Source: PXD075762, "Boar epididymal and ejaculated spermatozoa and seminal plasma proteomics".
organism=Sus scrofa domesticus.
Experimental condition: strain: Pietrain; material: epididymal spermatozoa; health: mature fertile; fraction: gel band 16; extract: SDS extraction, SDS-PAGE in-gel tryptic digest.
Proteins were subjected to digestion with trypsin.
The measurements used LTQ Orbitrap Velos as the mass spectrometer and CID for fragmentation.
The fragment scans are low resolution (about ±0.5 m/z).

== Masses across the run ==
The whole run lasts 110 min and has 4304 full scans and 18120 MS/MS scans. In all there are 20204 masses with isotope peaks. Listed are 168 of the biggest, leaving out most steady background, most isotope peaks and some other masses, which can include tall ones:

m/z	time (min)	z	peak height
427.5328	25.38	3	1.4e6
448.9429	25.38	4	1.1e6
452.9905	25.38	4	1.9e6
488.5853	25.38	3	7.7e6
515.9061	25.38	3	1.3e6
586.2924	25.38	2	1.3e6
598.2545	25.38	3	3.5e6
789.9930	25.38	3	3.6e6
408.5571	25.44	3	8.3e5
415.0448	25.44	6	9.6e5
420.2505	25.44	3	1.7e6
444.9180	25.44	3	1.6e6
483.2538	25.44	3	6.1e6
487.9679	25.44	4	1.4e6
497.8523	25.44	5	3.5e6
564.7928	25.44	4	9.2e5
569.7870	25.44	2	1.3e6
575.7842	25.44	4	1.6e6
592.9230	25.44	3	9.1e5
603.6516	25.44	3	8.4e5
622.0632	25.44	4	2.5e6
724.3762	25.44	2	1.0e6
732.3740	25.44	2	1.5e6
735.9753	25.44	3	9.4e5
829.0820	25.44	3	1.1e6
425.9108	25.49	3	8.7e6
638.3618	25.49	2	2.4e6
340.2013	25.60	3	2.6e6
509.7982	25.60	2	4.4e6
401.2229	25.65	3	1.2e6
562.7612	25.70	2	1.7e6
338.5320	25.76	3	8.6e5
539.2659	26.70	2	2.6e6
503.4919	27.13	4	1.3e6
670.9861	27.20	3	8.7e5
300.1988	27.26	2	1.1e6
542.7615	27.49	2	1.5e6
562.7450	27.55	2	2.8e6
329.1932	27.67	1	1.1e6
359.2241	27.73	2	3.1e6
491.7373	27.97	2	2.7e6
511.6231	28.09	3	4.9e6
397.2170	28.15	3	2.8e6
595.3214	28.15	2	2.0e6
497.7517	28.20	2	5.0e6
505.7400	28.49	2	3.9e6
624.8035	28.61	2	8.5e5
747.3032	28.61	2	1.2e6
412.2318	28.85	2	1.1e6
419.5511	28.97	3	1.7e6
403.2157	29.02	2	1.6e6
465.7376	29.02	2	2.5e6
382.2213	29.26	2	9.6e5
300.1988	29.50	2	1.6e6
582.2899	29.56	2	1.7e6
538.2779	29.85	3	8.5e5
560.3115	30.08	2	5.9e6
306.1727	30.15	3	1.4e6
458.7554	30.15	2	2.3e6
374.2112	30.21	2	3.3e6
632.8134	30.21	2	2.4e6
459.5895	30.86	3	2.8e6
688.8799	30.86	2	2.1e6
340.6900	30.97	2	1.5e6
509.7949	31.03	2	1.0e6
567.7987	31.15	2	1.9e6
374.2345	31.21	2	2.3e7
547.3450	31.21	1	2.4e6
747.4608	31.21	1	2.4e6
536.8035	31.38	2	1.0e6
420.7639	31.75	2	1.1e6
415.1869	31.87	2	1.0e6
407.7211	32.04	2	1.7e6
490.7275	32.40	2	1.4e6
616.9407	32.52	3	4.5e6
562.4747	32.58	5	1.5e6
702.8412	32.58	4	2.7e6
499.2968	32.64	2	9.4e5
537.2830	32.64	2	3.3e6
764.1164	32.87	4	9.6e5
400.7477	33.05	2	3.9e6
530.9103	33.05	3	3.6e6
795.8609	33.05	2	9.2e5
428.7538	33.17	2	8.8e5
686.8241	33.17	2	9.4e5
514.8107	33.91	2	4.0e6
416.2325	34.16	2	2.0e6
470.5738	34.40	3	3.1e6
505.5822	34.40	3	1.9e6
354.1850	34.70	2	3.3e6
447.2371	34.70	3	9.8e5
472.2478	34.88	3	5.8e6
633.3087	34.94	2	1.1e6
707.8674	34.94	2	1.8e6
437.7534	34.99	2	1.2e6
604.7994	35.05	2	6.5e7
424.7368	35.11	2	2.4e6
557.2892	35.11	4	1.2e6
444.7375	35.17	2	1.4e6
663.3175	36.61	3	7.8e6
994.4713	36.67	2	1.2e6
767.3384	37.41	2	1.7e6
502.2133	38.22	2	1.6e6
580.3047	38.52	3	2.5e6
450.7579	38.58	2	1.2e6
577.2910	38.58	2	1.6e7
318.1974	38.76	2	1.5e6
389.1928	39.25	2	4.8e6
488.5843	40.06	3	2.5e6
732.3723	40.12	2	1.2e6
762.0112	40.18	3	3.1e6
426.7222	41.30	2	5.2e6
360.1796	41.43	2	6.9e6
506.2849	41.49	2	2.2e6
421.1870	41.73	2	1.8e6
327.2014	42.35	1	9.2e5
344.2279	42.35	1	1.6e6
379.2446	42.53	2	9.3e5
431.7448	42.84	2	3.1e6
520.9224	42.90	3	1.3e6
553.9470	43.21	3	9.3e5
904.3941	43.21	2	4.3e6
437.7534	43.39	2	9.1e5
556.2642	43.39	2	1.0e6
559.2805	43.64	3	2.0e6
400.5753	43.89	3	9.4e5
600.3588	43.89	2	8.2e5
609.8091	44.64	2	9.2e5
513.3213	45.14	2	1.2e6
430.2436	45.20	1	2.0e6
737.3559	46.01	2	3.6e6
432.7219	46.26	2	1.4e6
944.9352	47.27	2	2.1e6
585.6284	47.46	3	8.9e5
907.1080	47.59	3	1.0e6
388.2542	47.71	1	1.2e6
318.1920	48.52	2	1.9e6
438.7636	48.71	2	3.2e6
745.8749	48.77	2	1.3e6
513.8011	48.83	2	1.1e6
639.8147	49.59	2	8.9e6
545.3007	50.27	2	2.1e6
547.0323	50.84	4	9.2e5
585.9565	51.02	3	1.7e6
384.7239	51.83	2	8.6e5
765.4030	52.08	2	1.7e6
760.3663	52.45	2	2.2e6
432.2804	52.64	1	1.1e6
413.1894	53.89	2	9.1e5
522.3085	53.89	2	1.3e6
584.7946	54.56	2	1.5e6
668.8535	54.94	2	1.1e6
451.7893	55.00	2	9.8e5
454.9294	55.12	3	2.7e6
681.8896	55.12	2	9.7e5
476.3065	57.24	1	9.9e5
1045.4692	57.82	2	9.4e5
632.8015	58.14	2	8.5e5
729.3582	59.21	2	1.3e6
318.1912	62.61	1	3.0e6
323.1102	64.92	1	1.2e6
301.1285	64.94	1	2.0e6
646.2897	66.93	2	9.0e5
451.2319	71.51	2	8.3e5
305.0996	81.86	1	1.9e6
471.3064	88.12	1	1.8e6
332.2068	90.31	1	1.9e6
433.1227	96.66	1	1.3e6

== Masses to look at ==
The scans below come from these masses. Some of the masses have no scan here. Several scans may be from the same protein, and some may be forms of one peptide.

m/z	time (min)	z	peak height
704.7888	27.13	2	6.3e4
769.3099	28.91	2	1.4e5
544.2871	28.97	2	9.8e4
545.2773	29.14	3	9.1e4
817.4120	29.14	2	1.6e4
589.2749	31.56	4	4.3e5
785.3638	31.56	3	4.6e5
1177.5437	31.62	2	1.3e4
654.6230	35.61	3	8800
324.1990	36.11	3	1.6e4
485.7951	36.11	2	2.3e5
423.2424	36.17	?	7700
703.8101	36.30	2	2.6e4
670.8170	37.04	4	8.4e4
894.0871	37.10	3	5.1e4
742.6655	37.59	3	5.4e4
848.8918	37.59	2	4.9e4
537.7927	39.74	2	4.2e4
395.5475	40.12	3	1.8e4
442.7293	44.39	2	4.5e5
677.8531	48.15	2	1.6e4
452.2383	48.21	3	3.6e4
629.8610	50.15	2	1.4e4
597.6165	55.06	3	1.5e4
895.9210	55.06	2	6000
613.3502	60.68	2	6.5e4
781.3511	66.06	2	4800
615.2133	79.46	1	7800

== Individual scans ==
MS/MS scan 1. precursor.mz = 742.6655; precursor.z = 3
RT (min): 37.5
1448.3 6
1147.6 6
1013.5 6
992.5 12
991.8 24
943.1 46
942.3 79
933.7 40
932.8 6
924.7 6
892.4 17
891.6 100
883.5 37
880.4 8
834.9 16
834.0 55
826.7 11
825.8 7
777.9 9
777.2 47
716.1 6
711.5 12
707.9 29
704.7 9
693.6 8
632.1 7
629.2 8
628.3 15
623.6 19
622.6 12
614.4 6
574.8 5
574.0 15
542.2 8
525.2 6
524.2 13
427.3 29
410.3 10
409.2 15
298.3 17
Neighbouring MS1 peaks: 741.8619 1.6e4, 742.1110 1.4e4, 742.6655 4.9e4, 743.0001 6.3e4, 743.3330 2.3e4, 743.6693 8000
Fragment matches:
711.5: y7
574.0: y11^2
623.6: y12^2
704.7: y13^2
777.2: y15^2
834.0: y16^2
891.6: y17^2
942.3: y18^2
628.3: y18^3
991.8: y19^2
614.4: y12-H2O^2
932.8: y18-H2O^2
427.3: b4-H2O
542.2: b5-H2O
777.9: b15-H2O^2
Top hit: EDVTDNSGYVSGYKGAGTYDK
Certainty: 0.90
Protein: Tubulin polymerization promoting protein family member 2 (TPPP2, A0A8D0QLY7)

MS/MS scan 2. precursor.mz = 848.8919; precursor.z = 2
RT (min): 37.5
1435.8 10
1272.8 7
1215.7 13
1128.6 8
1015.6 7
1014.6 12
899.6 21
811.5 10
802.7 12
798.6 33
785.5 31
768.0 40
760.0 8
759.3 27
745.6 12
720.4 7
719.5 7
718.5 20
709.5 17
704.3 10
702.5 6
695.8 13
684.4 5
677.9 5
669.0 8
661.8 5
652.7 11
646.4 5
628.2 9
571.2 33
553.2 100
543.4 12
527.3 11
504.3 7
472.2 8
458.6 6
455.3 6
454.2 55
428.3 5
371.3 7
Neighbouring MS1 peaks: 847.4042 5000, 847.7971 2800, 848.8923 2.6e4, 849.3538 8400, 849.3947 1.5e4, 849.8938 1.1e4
Fragment matches:
899.6: b9
1014.6: b10
1128.6: b11
1215.7: b12
1272.8: b13
1435.8: b14
718.5: b14^2
768.0: b15^2
802.7: b16-H2O^2
798.6: b8 or y8
811.5: b16^2 or y16-H2O^2
1015.6: b10+i
Top hit: GIAGREDVTDNSGYVSG
Certainty: 0.99
Protein: Tubulin polymerization promoting protein family member 2 (TPPP2, A0A8D0QLY7)

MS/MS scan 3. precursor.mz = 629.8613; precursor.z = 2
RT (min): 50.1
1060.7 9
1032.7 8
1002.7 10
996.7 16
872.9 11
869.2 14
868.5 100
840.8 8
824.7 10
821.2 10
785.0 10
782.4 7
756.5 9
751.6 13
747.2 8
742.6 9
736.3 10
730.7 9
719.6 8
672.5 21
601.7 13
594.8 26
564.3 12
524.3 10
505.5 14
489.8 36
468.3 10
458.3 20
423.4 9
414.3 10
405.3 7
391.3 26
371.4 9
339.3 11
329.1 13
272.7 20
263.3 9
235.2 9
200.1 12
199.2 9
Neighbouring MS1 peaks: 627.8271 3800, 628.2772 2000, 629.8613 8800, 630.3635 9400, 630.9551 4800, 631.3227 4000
Fragment matches:
371.4: y3
458.3: y4
672.5: y6
868.5: y8
996.7: y9
263.3: b2
391.3: b3
489.8: y9-H2O^2
235.2: a2
Top hit: VYQPVTISVPR
Certainty: 0.99
Protein: Dynein axonemal heavy chain 3 (A0A8D0ZQ84)

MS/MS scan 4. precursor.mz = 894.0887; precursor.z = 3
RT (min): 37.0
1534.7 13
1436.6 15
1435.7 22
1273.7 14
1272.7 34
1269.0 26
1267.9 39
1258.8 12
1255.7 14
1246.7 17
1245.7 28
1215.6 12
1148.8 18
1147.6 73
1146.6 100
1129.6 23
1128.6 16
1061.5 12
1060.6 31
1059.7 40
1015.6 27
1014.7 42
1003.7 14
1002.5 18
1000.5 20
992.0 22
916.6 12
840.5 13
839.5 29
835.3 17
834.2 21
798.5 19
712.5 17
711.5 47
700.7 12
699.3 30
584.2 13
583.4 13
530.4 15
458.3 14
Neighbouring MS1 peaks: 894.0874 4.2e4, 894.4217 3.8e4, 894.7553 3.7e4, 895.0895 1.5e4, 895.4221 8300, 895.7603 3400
Against scan 2, this peptide measures about 983.48 Da heavier. Recurring here: scan 2's b12, b13 and b14.
Fragment matches:
583.4: y5
711.5: y7
839.5: y8
1002.5: y9
1059.7: y10
530.4: y10^2
1146.6: y11
1245.7: y12
834.2: y16^2
1255.7: y24^2
699.3: b7
798.5: b8
1215.6: b12
1272.7: b13
1435.7: b14
1534.7: b15
1267.9: b25^2
1129.6: y11-NH3
1258.8: b25-H2O^2
1128.6: b11 or b23^2
712.5: y7+i
840.5: y8+i
1003.7: y9+i
1060.6: y10+i
1147.6: y11+i
1246.7: y12+i
1273.7: b13+i
1436.6: b14+i
Top hit: GIAGREDVTDNSGYVSGYKGAGTYDK
Certainty: 0.99
Protein: Tubulin polymerization promoting protein family member 2 (TPPP2, A0A8D0QLY7)

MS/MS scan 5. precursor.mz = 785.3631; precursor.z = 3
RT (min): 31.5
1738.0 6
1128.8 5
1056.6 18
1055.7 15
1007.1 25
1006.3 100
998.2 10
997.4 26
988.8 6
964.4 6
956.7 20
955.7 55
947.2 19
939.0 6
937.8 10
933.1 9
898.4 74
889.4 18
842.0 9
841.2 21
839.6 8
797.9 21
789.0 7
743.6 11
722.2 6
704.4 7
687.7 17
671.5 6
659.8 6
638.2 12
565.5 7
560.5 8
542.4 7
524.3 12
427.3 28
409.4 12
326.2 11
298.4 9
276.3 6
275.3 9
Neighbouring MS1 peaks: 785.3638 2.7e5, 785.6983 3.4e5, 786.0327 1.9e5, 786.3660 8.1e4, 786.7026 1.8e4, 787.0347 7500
Against scan 1, this peptide measures about 128.09 Da heavier. Shifted by that mass, divided by the ion's charge: scan 1's y7 to 839.6 (y8 here), y11^2 to 638.2 (y12^2 here), y12^2 to 687.7 (y13^2 here), y15^2 to 841.2 (y16^2 here), y16^2 to 898.4 (y17^2 here).
Fragment matches:
275.3: y2
839.6: y8
638.2: y12^2
687.7: y13^2
797.9: y15^2
841.2: y16^2
898.4: y17^2
955.7: y18^2
1006.3: y19^2
1055.7: y20^2
704.4: y20^3
560.5: b5
326.2: b3-H2O
427.3: b4-H2O
542.4: b5-H2O
964.4: b9-NH3
889.4: y17-NH3^2 or y17-H2O^2
997.4: y19-NH3^2 or y19-H2O^2
Top hit: EDVTDNSGYVSGYKGAGTYDKK
Certainty: 0.99
Protein: Tubulin polymerization promoting protein family member 2 (TPPP2, A0A8D0QLY7)

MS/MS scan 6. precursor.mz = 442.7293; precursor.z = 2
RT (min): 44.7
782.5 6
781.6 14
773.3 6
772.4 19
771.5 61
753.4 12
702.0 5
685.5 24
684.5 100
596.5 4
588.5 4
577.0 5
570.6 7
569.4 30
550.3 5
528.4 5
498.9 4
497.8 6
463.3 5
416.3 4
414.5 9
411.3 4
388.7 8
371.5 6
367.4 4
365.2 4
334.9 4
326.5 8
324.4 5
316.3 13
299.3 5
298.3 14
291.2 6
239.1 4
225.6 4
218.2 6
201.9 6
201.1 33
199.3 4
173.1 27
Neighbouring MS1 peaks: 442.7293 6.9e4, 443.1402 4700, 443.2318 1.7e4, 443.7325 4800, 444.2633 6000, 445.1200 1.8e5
Fragment matches:
218.2: y2
365.2: y3
569.4: y5
684.5: y6
771.5: y7
201.1: b2
316.3: b3
463.3: b4
753.4: y7-H2O
298.3: b3-H2O
173.1: a2
685.5: y6+i
772.4: y7+i
Top hit: ISDFGFAK
Certainty: 0.99
Protein: Testis-specific serine/threonine-protein kinase 4 (TSSK4, A0A287AY08)

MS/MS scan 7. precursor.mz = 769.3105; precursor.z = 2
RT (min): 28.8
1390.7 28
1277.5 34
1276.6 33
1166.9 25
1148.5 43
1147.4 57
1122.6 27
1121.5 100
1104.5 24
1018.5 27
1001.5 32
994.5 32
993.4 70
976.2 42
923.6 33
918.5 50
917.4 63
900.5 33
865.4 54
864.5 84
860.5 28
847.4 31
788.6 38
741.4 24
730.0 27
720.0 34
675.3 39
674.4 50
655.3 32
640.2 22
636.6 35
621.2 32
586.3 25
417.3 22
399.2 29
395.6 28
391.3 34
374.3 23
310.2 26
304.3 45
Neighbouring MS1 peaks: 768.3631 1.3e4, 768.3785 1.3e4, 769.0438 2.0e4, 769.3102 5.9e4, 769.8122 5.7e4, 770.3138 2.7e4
Fragment matches:
391.3: y3
621.2: y5
864.5: y7
993.4: y8
1121.5: y9
304.3: b3
417.3: b4
674.4: b6
788.6: b7
917.4: b8
1018.5: b9
1147.4: b10
1276.6: b11
1390.7: b12
374.3: y3-NH3
1104.5: y9-NH3
399.2: b4-H2O
865.4: y7+i
994.5: y8+i
1122.6: y9+i
1148.5: b10+i
Top hit: SSEIQENETEENE
Certainty: 0.99
Protein: Sperm surface protein Sp17 (SPA17, A0A8D0M0X5)

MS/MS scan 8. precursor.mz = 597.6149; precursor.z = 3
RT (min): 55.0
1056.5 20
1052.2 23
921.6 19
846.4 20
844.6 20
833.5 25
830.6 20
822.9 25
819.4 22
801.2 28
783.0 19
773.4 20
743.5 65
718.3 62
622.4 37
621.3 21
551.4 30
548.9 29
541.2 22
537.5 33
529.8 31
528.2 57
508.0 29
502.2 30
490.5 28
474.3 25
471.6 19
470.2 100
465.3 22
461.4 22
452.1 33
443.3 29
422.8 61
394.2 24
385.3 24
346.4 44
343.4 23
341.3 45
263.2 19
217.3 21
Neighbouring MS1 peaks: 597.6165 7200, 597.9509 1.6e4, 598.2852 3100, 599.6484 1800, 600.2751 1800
Fragment matches:
341.3: y3
470.2: y4
743.5: y6
844.6: y7
422.8: y7^2
537.5: y9^2
718.3: b6
822.9: b14^2
465.3: b8-H2O^2
474.3: b8^2 or b4-H2O
Top hit: TKFDLLNDTC(cam)LEGHQ
Certainty: 0.90
Protein: Cystatin 9 like (LOC100516302, A0A4X1V144)

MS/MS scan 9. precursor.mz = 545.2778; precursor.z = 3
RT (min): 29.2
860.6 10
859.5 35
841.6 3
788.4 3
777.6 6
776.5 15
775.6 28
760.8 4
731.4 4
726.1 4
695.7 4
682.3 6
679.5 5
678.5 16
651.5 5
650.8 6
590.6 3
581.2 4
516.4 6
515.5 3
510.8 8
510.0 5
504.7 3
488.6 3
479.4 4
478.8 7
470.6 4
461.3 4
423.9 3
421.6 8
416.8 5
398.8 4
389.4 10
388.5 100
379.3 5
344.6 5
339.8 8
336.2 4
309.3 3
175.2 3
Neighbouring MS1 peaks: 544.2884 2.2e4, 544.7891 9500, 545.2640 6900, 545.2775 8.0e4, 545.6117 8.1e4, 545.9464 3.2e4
Fragment matches:
175.2: y1
678.5: y6
775.6: y7
388.5: y7^2
423.9: y8^2
788.4: b8
859.5: b9
478.8: b10^2
421.6: b9-H2O^2
679.5: y6+i
776.5: y7+i
860.6: b9+i
Top hit: GKGDTLESAPPATAYR
Certainty: 0.90
Protein: Testis-specific serine/threonine-protein kinase 4 (TSSK4, A0A287AY08)

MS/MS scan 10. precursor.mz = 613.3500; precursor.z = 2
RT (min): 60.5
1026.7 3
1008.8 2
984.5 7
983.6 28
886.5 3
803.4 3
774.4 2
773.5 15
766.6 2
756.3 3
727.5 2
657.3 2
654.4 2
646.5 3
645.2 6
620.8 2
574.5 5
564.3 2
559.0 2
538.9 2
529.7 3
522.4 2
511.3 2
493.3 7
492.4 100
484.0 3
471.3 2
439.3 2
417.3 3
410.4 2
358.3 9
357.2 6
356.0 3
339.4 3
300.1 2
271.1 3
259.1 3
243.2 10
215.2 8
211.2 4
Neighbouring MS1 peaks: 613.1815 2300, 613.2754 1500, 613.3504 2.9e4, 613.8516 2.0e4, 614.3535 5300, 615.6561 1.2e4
Fragment matches:
574.5: y5
773.5: y7
886.5: y8
983.6: y9
492.4: y9^2
243.2: b2
564.3: b5-NH3
215.2: a2
774.4: y7+i
984.5: y9+i
Top hit: LEPLQAWAVAK
Certainty: 0.99
Protein: Uncharacterized protein (F1SPF1)

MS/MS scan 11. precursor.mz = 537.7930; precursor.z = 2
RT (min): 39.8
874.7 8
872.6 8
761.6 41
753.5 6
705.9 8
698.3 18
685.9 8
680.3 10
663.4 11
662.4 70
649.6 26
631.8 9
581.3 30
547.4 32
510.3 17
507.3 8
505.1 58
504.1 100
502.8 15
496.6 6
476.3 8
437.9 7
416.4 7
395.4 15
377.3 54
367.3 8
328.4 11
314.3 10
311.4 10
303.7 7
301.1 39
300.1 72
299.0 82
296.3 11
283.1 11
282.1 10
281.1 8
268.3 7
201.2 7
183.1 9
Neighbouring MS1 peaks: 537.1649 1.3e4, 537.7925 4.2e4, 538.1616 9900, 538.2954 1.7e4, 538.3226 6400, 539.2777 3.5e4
Fragment matches:
377.3: y3
476.3: y4
547.4: y5
662.4: y6
761.6: y7
874.7: y8
437.9: y8^2
201.2: b2
314.3: b3
183.1: b2-H2O
296.3: b3-H2O
395.4: b4-H2O
510.3: b5-H2O
581.3: b6-H2O
872.6: a9
663.4: y6+i
Top hit: EAIVDAVTTR
Certainty: 0.99
Protein: Cilia- and flagella-associated protein 45 (CFAP45, A0A480NP79)

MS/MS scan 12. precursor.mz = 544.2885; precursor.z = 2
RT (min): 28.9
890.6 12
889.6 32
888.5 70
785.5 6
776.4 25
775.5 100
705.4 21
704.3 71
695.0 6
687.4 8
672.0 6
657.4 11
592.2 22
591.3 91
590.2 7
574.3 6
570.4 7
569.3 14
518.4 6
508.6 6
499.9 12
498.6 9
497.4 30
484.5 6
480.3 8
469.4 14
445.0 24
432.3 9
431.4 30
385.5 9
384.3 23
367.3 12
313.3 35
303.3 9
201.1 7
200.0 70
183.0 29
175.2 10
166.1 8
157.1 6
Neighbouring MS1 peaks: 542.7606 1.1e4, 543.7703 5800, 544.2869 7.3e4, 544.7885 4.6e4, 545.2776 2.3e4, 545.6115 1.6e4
Fragment matches:
175.2: y1
303.3: y2
431.4: y3
591.3: y4
704.3: y5
775.5: y6
888.5: y7
445.0: y7^2
200.0: b2
313.3: b3
384.3: b4
497.4: b5
657.4: b6
785.5: b7
157.1: y1-H2O
574.3: y4-NH3
687.4: y5-NH3
367.3: b4-NH3
480.3: b5-NH3
469.4: a5
432.3: y3+i
498.6: b5+i
592.2: y4+i
705.4: y5+i
776.4: y6+i
889.6: y7+i
Top hit: AQLALC(cam)QQR
Certainty: 0.99
Protein: peptidylprolyl isomerase (A0A8D1LK55)

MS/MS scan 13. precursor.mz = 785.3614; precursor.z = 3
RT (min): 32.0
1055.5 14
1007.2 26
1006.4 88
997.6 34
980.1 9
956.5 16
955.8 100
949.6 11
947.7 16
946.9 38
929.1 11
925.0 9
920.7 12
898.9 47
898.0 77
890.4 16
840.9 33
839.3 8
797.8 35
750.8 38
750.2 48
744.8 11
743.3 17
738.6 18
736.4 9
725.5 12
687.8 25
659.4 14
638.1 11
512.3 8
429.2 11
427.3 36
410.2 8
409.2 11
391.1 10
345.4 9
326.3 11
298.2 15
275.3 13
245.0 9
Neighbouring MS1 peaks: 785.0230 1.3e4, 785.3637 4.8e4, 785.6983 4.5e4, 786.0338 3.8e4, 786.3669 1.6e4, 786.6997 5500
The same precursor as scan 5. The peaks in common include scan 5's y12^2, y13^2, y15^2, y16^2, y17^2, y18^2, y19^2 and y20^2.
Fragment matches:
275.3: y2
839.3: y8
638.1: y12^2
687.8: y13^2
797.8: y15^2
840.9: y16^2
898.0: y17^2
955.8: y18^2
1006.4: y19^2
1055.5: y20^2
245.0: b2
427.3: b4-H2O
743.3: b7-H2O
Top hit: EDVTDNSGYVSGYKGAGTYDKK
Certainty: 0.90
Protein: Tubulin polymerization promoting protein family member 2 (TPPP2, A0A8D0QLY7)

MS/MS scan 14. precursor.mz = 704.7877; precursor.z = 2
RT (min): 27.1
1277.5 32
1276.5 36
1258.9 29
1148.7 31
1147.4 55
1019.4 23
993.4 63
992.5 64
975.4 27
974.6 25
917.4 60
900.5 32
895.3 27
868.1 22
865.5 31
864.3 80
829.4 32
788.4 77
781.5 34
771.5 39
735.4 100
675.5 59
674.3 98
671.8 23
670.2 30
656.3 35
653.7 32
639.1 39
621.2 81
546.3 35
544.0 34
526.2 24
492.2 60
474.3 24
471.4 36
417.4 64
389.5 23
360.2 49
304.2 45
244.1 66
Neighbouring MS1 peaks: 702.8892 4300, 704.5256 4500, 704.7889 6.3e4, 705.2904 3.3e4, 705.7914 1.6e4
Against scan 7, the neutral mass is about 129.05 Da lighter. The peaks in common include scan 7's b3, b4, b6, b7, b8, b10 and b11. Shifted by that mass: that scan's y5 to 492.2 (y4 here), y7 to 735.4 (y6 here), y8 to 864.3 (y7 here), y9 to 992.5 (y8 here).
Fragment matches:
492.2: y4
621.2: y5
735.4: y6
864.3: y7
992.5: y8
304.2: b3
417.4: b4
674.3: b6
788.4: b7
917.4: b8
1147.4: b10
1276.5: b11
474.3: y4-H2O
975.4: y8-NH3
656.3: b6-H2O
865.5: y7+i
1277.5: b11+i
Top hit: SSEIQENETEEN
Certainty: 0.99
Protein: Sperm surface protein Sp17 (SPA17, A0A8D0M0X5)

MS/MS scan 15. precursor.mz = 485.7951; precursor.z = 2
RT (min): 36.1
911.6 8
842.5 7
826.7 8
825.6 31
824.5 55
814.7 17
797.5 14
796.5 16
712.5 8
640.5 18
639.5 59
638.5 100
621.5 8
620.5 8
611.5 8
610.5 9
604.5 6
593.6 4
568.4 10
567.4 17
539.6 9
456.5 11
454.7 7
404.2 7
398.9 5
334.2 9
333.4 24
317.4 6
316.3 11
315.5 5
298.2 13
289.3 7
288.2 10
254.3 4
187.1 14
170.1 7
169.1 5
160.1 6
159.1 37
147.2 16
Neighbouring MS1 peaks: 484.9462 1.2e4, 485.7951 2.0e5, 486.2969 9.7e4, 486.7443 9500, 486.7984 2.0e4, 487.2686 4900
Fragment matches:
147.2: y1
333.4: y2
404.2: y3
604.5: y5
814.7: y7
254.3: b2
567.4: b5
638.5: b6
824.5: b7
316.3: y2-NH3
398.9: y7-H2O^2
620.5: b6-H2O
621.5: b6-NH3
610.5: a6
796.5: y7-H2O or a7
159.1: imm(W)
825.6: b7+i
Top hit: RPLSLAWK
Certainty: 0.99
Protein: Uncharacterized protein (A0A8D0SLH5)

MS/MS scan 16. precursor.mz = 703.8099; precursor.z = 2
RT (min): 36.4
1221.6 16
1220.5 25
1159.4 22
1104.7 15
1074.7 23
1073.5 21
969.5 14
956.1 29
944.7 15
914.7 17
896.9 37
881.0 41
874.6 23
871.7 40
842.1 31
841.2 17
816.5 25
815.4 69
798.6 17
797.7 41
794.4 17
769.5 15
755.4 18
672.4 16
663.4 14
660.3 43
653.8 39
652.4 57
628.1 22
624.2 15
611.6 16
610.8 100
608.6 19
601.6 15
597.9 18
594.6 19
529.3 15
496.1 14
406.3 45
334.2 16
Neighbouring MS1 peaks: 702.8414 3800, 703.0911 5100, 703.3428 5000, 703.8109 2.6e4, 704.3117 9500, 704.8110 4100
Fragment matches:
652.4: y6
815.4: y7
1073.5: y9
1220.5: y10
610.8: y10^2
660.3: y11^2
334.2: b3
755.4: b6
794.4: b7-H2O
816.5: y7+i
1221.6: y10+i
Top hit: SVM(ox)EEYGYEVGK
Certainty: 0.99
Protein: Testis-specific serine/threonine-protein kinase 4 (TSSK4, A0A287AY08)

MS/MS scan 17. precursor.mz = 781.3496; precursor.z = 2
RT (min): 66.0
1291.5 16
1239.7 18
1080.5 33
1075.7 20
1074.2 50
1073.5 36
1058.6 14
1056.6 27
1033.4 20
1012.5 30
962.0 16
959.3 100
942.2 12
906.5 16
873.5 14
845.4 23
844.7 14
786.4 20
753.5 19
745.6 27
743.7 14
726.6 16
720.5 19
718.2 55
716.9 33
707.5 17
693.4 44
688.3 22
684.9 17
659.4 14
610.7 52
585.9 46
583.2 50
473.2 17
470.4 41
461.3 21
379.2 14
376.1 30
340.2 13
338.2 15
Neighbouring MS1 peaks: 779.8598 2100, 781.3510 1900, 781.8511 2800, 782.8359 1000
Fragment matches:
470.4: y4
583.2: y5
959.3: y8
1073.5: y9
376.1: b3
718.2: b6
461.3: a4
Top hit: FDLLNDTC(cam)LEGHQ
Certainty: 0.99
Protein: Cystatin 9 like (LOC100516302, A0A4X1V144)

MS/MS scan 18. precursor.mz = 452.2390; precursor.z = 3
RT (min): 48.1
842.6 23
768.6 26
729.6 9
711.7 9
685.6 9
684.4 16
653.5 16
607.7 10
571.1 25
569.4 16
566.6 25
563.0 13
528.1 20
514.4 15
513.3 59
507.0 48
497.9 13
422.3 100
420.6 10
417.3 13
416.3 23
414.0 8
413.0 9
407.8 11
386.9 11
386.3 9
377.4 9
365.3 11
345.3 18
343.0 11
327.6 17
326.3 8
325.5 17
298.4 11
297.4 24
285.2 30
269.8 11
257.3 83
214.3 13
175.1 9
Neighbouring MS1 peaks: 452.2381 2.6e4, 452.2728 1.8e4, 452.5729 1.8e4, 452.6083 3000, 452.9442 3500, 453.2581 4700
Against scan 6, this peptide measures about 470.25 Da heavier. Recurring here: that scan's y3, y5 and y6.
Fragment matches:
365.3: y3
422.3: y4
569.4: y5
285.2: y5^2
684.4: y6
386.3: y7^2
507.0: y9^2
653.5: b6-H2O
343.0: y6^2 or b3
685.6: y6+i
Top hit: ENVKISDFGFAK
Certainty: 0.99
Protein: Testis-specific serine/threonine-protein kinase 4 (TSSK4, A0A287AY08)

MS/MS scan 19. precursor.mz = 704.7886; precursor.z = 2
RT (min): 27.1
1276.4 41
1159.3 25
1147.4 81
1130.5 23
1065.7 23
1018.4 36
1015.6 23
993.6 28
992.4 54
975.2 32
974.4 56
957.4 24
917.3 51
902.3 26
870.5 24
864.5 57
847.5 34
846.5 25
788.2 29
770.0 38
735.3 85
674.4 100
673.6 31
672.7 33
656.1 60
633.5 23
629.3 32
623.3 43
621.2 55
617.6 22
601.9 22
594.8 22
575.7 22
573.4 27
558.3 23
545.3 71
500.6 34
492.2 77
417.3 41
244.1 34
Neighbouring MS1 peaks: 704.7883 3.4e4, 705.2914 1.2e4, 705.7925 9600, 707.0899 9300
Same precursor as scan 14 and at about the same time. Recurring here: scan 14's b8, b10, b11, y4, y5, y6, y7 and y8.
Fragment matches:
492.2: y4
621.2: y5
735.3: y6
864.5: y7
992.4: y8
545.3: b5
674.4: b6
788.2: b7
917.3: b8
1018.4: b9
1147.4: b10
1276.4: b11
244.1: y2-H2O
1130.5: b10-NH3
Top hit: SSEIQENETEEN
Certainty: 0.99
Protein: Sperm surface protein Sp17 (SPA17, A0A8D0M0X5)

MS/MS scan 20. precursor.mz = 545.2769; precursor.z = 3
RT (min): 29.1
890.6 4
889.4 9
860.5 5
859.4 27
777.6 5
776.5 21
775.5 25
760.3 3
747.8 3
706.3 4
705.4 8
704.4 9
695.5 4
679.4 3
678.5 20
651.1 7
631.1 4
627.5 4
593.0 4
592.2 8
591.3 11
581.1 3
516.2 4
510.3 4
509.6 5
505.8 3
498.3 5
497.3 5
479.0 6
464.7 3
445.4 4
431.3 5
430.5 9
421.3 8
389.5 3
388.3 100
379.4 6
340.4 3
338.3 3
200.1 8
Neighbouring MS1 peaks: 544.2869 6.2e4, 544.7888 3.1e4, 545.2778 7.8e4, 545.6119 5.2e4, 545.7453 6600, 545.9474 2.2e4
Same precursor as scan 9 and at about the same time. Recurring here: scan 9's b9, b10^2, y6, y7 and y7^2.
Fragment matches:
338.3: y2
510.3: y4
678.5: y6
775.5: y7
388.3: y7^2
859.4: b9
430.5: b9^2
479.0: b10^2
421.3: b9-H2O^2
679.4: y6+i
860.5: b9+i
Top hit: GKGDTLESAPPATAYR
Certainty: 0.90
Protein: Testis-specific serine/threonine-protein kinase 4 (TSSK4, A0A287AY08)

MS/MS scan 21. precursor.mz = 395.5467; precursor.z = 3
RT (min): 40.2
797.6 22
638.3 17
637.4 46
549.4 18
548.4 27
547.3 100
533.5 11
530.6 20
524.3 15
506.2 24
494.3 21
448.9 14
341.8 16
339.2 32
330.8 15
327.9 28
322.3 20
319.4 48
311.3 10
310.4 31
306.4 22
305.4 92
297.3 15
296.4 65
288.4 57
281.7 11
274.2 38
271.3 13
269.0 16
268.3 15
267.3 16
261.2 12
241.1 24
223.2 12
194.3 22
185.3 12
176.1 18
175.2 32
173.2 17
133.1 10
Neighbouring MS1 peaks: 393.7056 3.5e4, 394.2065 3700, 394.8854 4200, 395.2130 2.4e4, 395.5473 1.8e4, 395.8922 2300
Fragment matches:
175.2: y1
288.4: b3
524.3: b5
637.4: b6
319.4: b6^2
797.6: b7
310.4: b6-H2O^2
173.2: a2
506.2: b9^2 or b5-H2O
638.3: b6+i
Top hit: ISSVHLC(cam)GRR
Certainty: 0.30
Protein: Cysteine protease ATG4D (ATG4D, Q684M2), if the peptide is right

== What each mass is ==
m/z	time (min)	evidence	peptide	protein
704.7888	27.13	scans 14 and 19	SSEIQENETEEN	SPA17
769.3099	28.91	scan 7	SSEIQENETEENE	SPA17
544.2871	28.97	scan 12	AQLALC(cam)QQR	peptidylprolyl isomerase (A0A8D1LK55)
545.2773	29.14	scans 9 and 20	GKGDTLESAPPATAYR	TSSK4
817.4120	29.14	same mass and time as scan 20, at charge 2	GKGDTLESAPPATAYR	TSSK4
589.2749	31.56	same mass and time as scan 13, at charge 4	EDVTDNSGYVSGYKGAGTYDKK	TPPP2
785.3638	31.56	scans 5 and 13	EDVTDNSGYVSGYKGAGTYDKK	TPPP2
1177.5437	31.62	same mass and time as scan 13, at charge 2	EDVTDNSGYVSGYKGAGTYDKK	TPPP2
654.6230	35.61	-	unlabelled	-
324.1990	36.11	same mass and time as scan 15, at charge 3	RPLSLAWK	Uncharacterized protein (A0A8D0SLH5)
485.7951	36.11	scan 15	RPLSLAWK	Uncharacterized protein (A0A8D0SLH5)
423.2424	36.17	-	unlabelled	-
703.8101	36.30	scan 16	SVM(ox)EEYGYEVGK	TSSK4
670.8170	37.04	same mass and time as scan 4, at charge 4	GIAGREDVTDNSGYVSGYKGAGTYDK	TPPP2
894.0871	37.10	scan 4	GIAGREDVTDNSGYVSGYKGAGTYDK	TPPP2
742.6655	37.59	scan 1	EDVTDNSGYVSGYKGAGTYDK	TPPP2
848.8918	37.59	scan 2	GIAGREDVTDNSGYVSG	TPPP2
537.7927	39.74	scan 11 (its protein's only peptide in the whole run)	EAIVDAVTTR	CFAP45 (rests on one peptide)
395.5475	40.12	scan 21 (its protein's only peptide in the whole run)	ISSVHLC(cam)GRR (only a guess)	ATG4D, if the peptide is right (rests on one peptide)
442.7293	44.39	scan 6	ISDFGFAK	TSSK4
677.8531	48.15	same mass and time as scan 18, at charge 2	ENVKISDFGFAK	TSSK4
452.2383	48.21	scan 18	ENVKISDFGFAK	TSSK4
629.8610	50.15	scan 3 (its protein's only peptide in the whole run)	VYQPVTISVPR	Dynein axonemal heavy chain 3 (A0A8D0ZQ84) (rests on one peptide)
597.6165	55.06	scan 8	TKFDLLNDTC(cam)LEGHQ	Cystatin 9 like (A0A4X1V144)
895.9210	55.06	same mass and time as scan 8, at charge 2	TKFDLLNDTC(cam)LEGHQ	Cystatin 9 like (A0A4X1V144)
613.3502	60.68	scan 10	LEPLQAWAVAK	Uncharacterized protein (F1SPF1)
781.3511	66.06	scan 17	FDLLNDTC(cam)LEGHQ	Cystatin 9 like (A0A4X1V144)
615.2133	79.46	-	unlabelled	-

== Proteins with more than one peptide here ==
- Scans 1, 2, 4, 5 and 13: 4 peptides of Tubulin polymerization promoting protein family member 2 (TPPP2, A0A8D0QLY7). These scans cover residues 142-168 of its 171 residues.
- Scans 6, 9, 16, 18 and 20: 4 peptides of Testis-specific serine/threonine-protein kinase 4 (TSSK4, A0A287AY08). These scans cover residues 2-29 and 166-177 of its 334 residues.
- Scans 7, 14 and 19: 2 peptides of Sperm surface protein Sp17 (SPA17, A0A8D0M0X5). These scans cover residues 141-153 of its 153 residues.
- Scans 8 and 17: 2 peptides of Cystatin 9 like (LOC100516302, A0A4X1V144). These scans cover residues 135-149 of its 149 residues.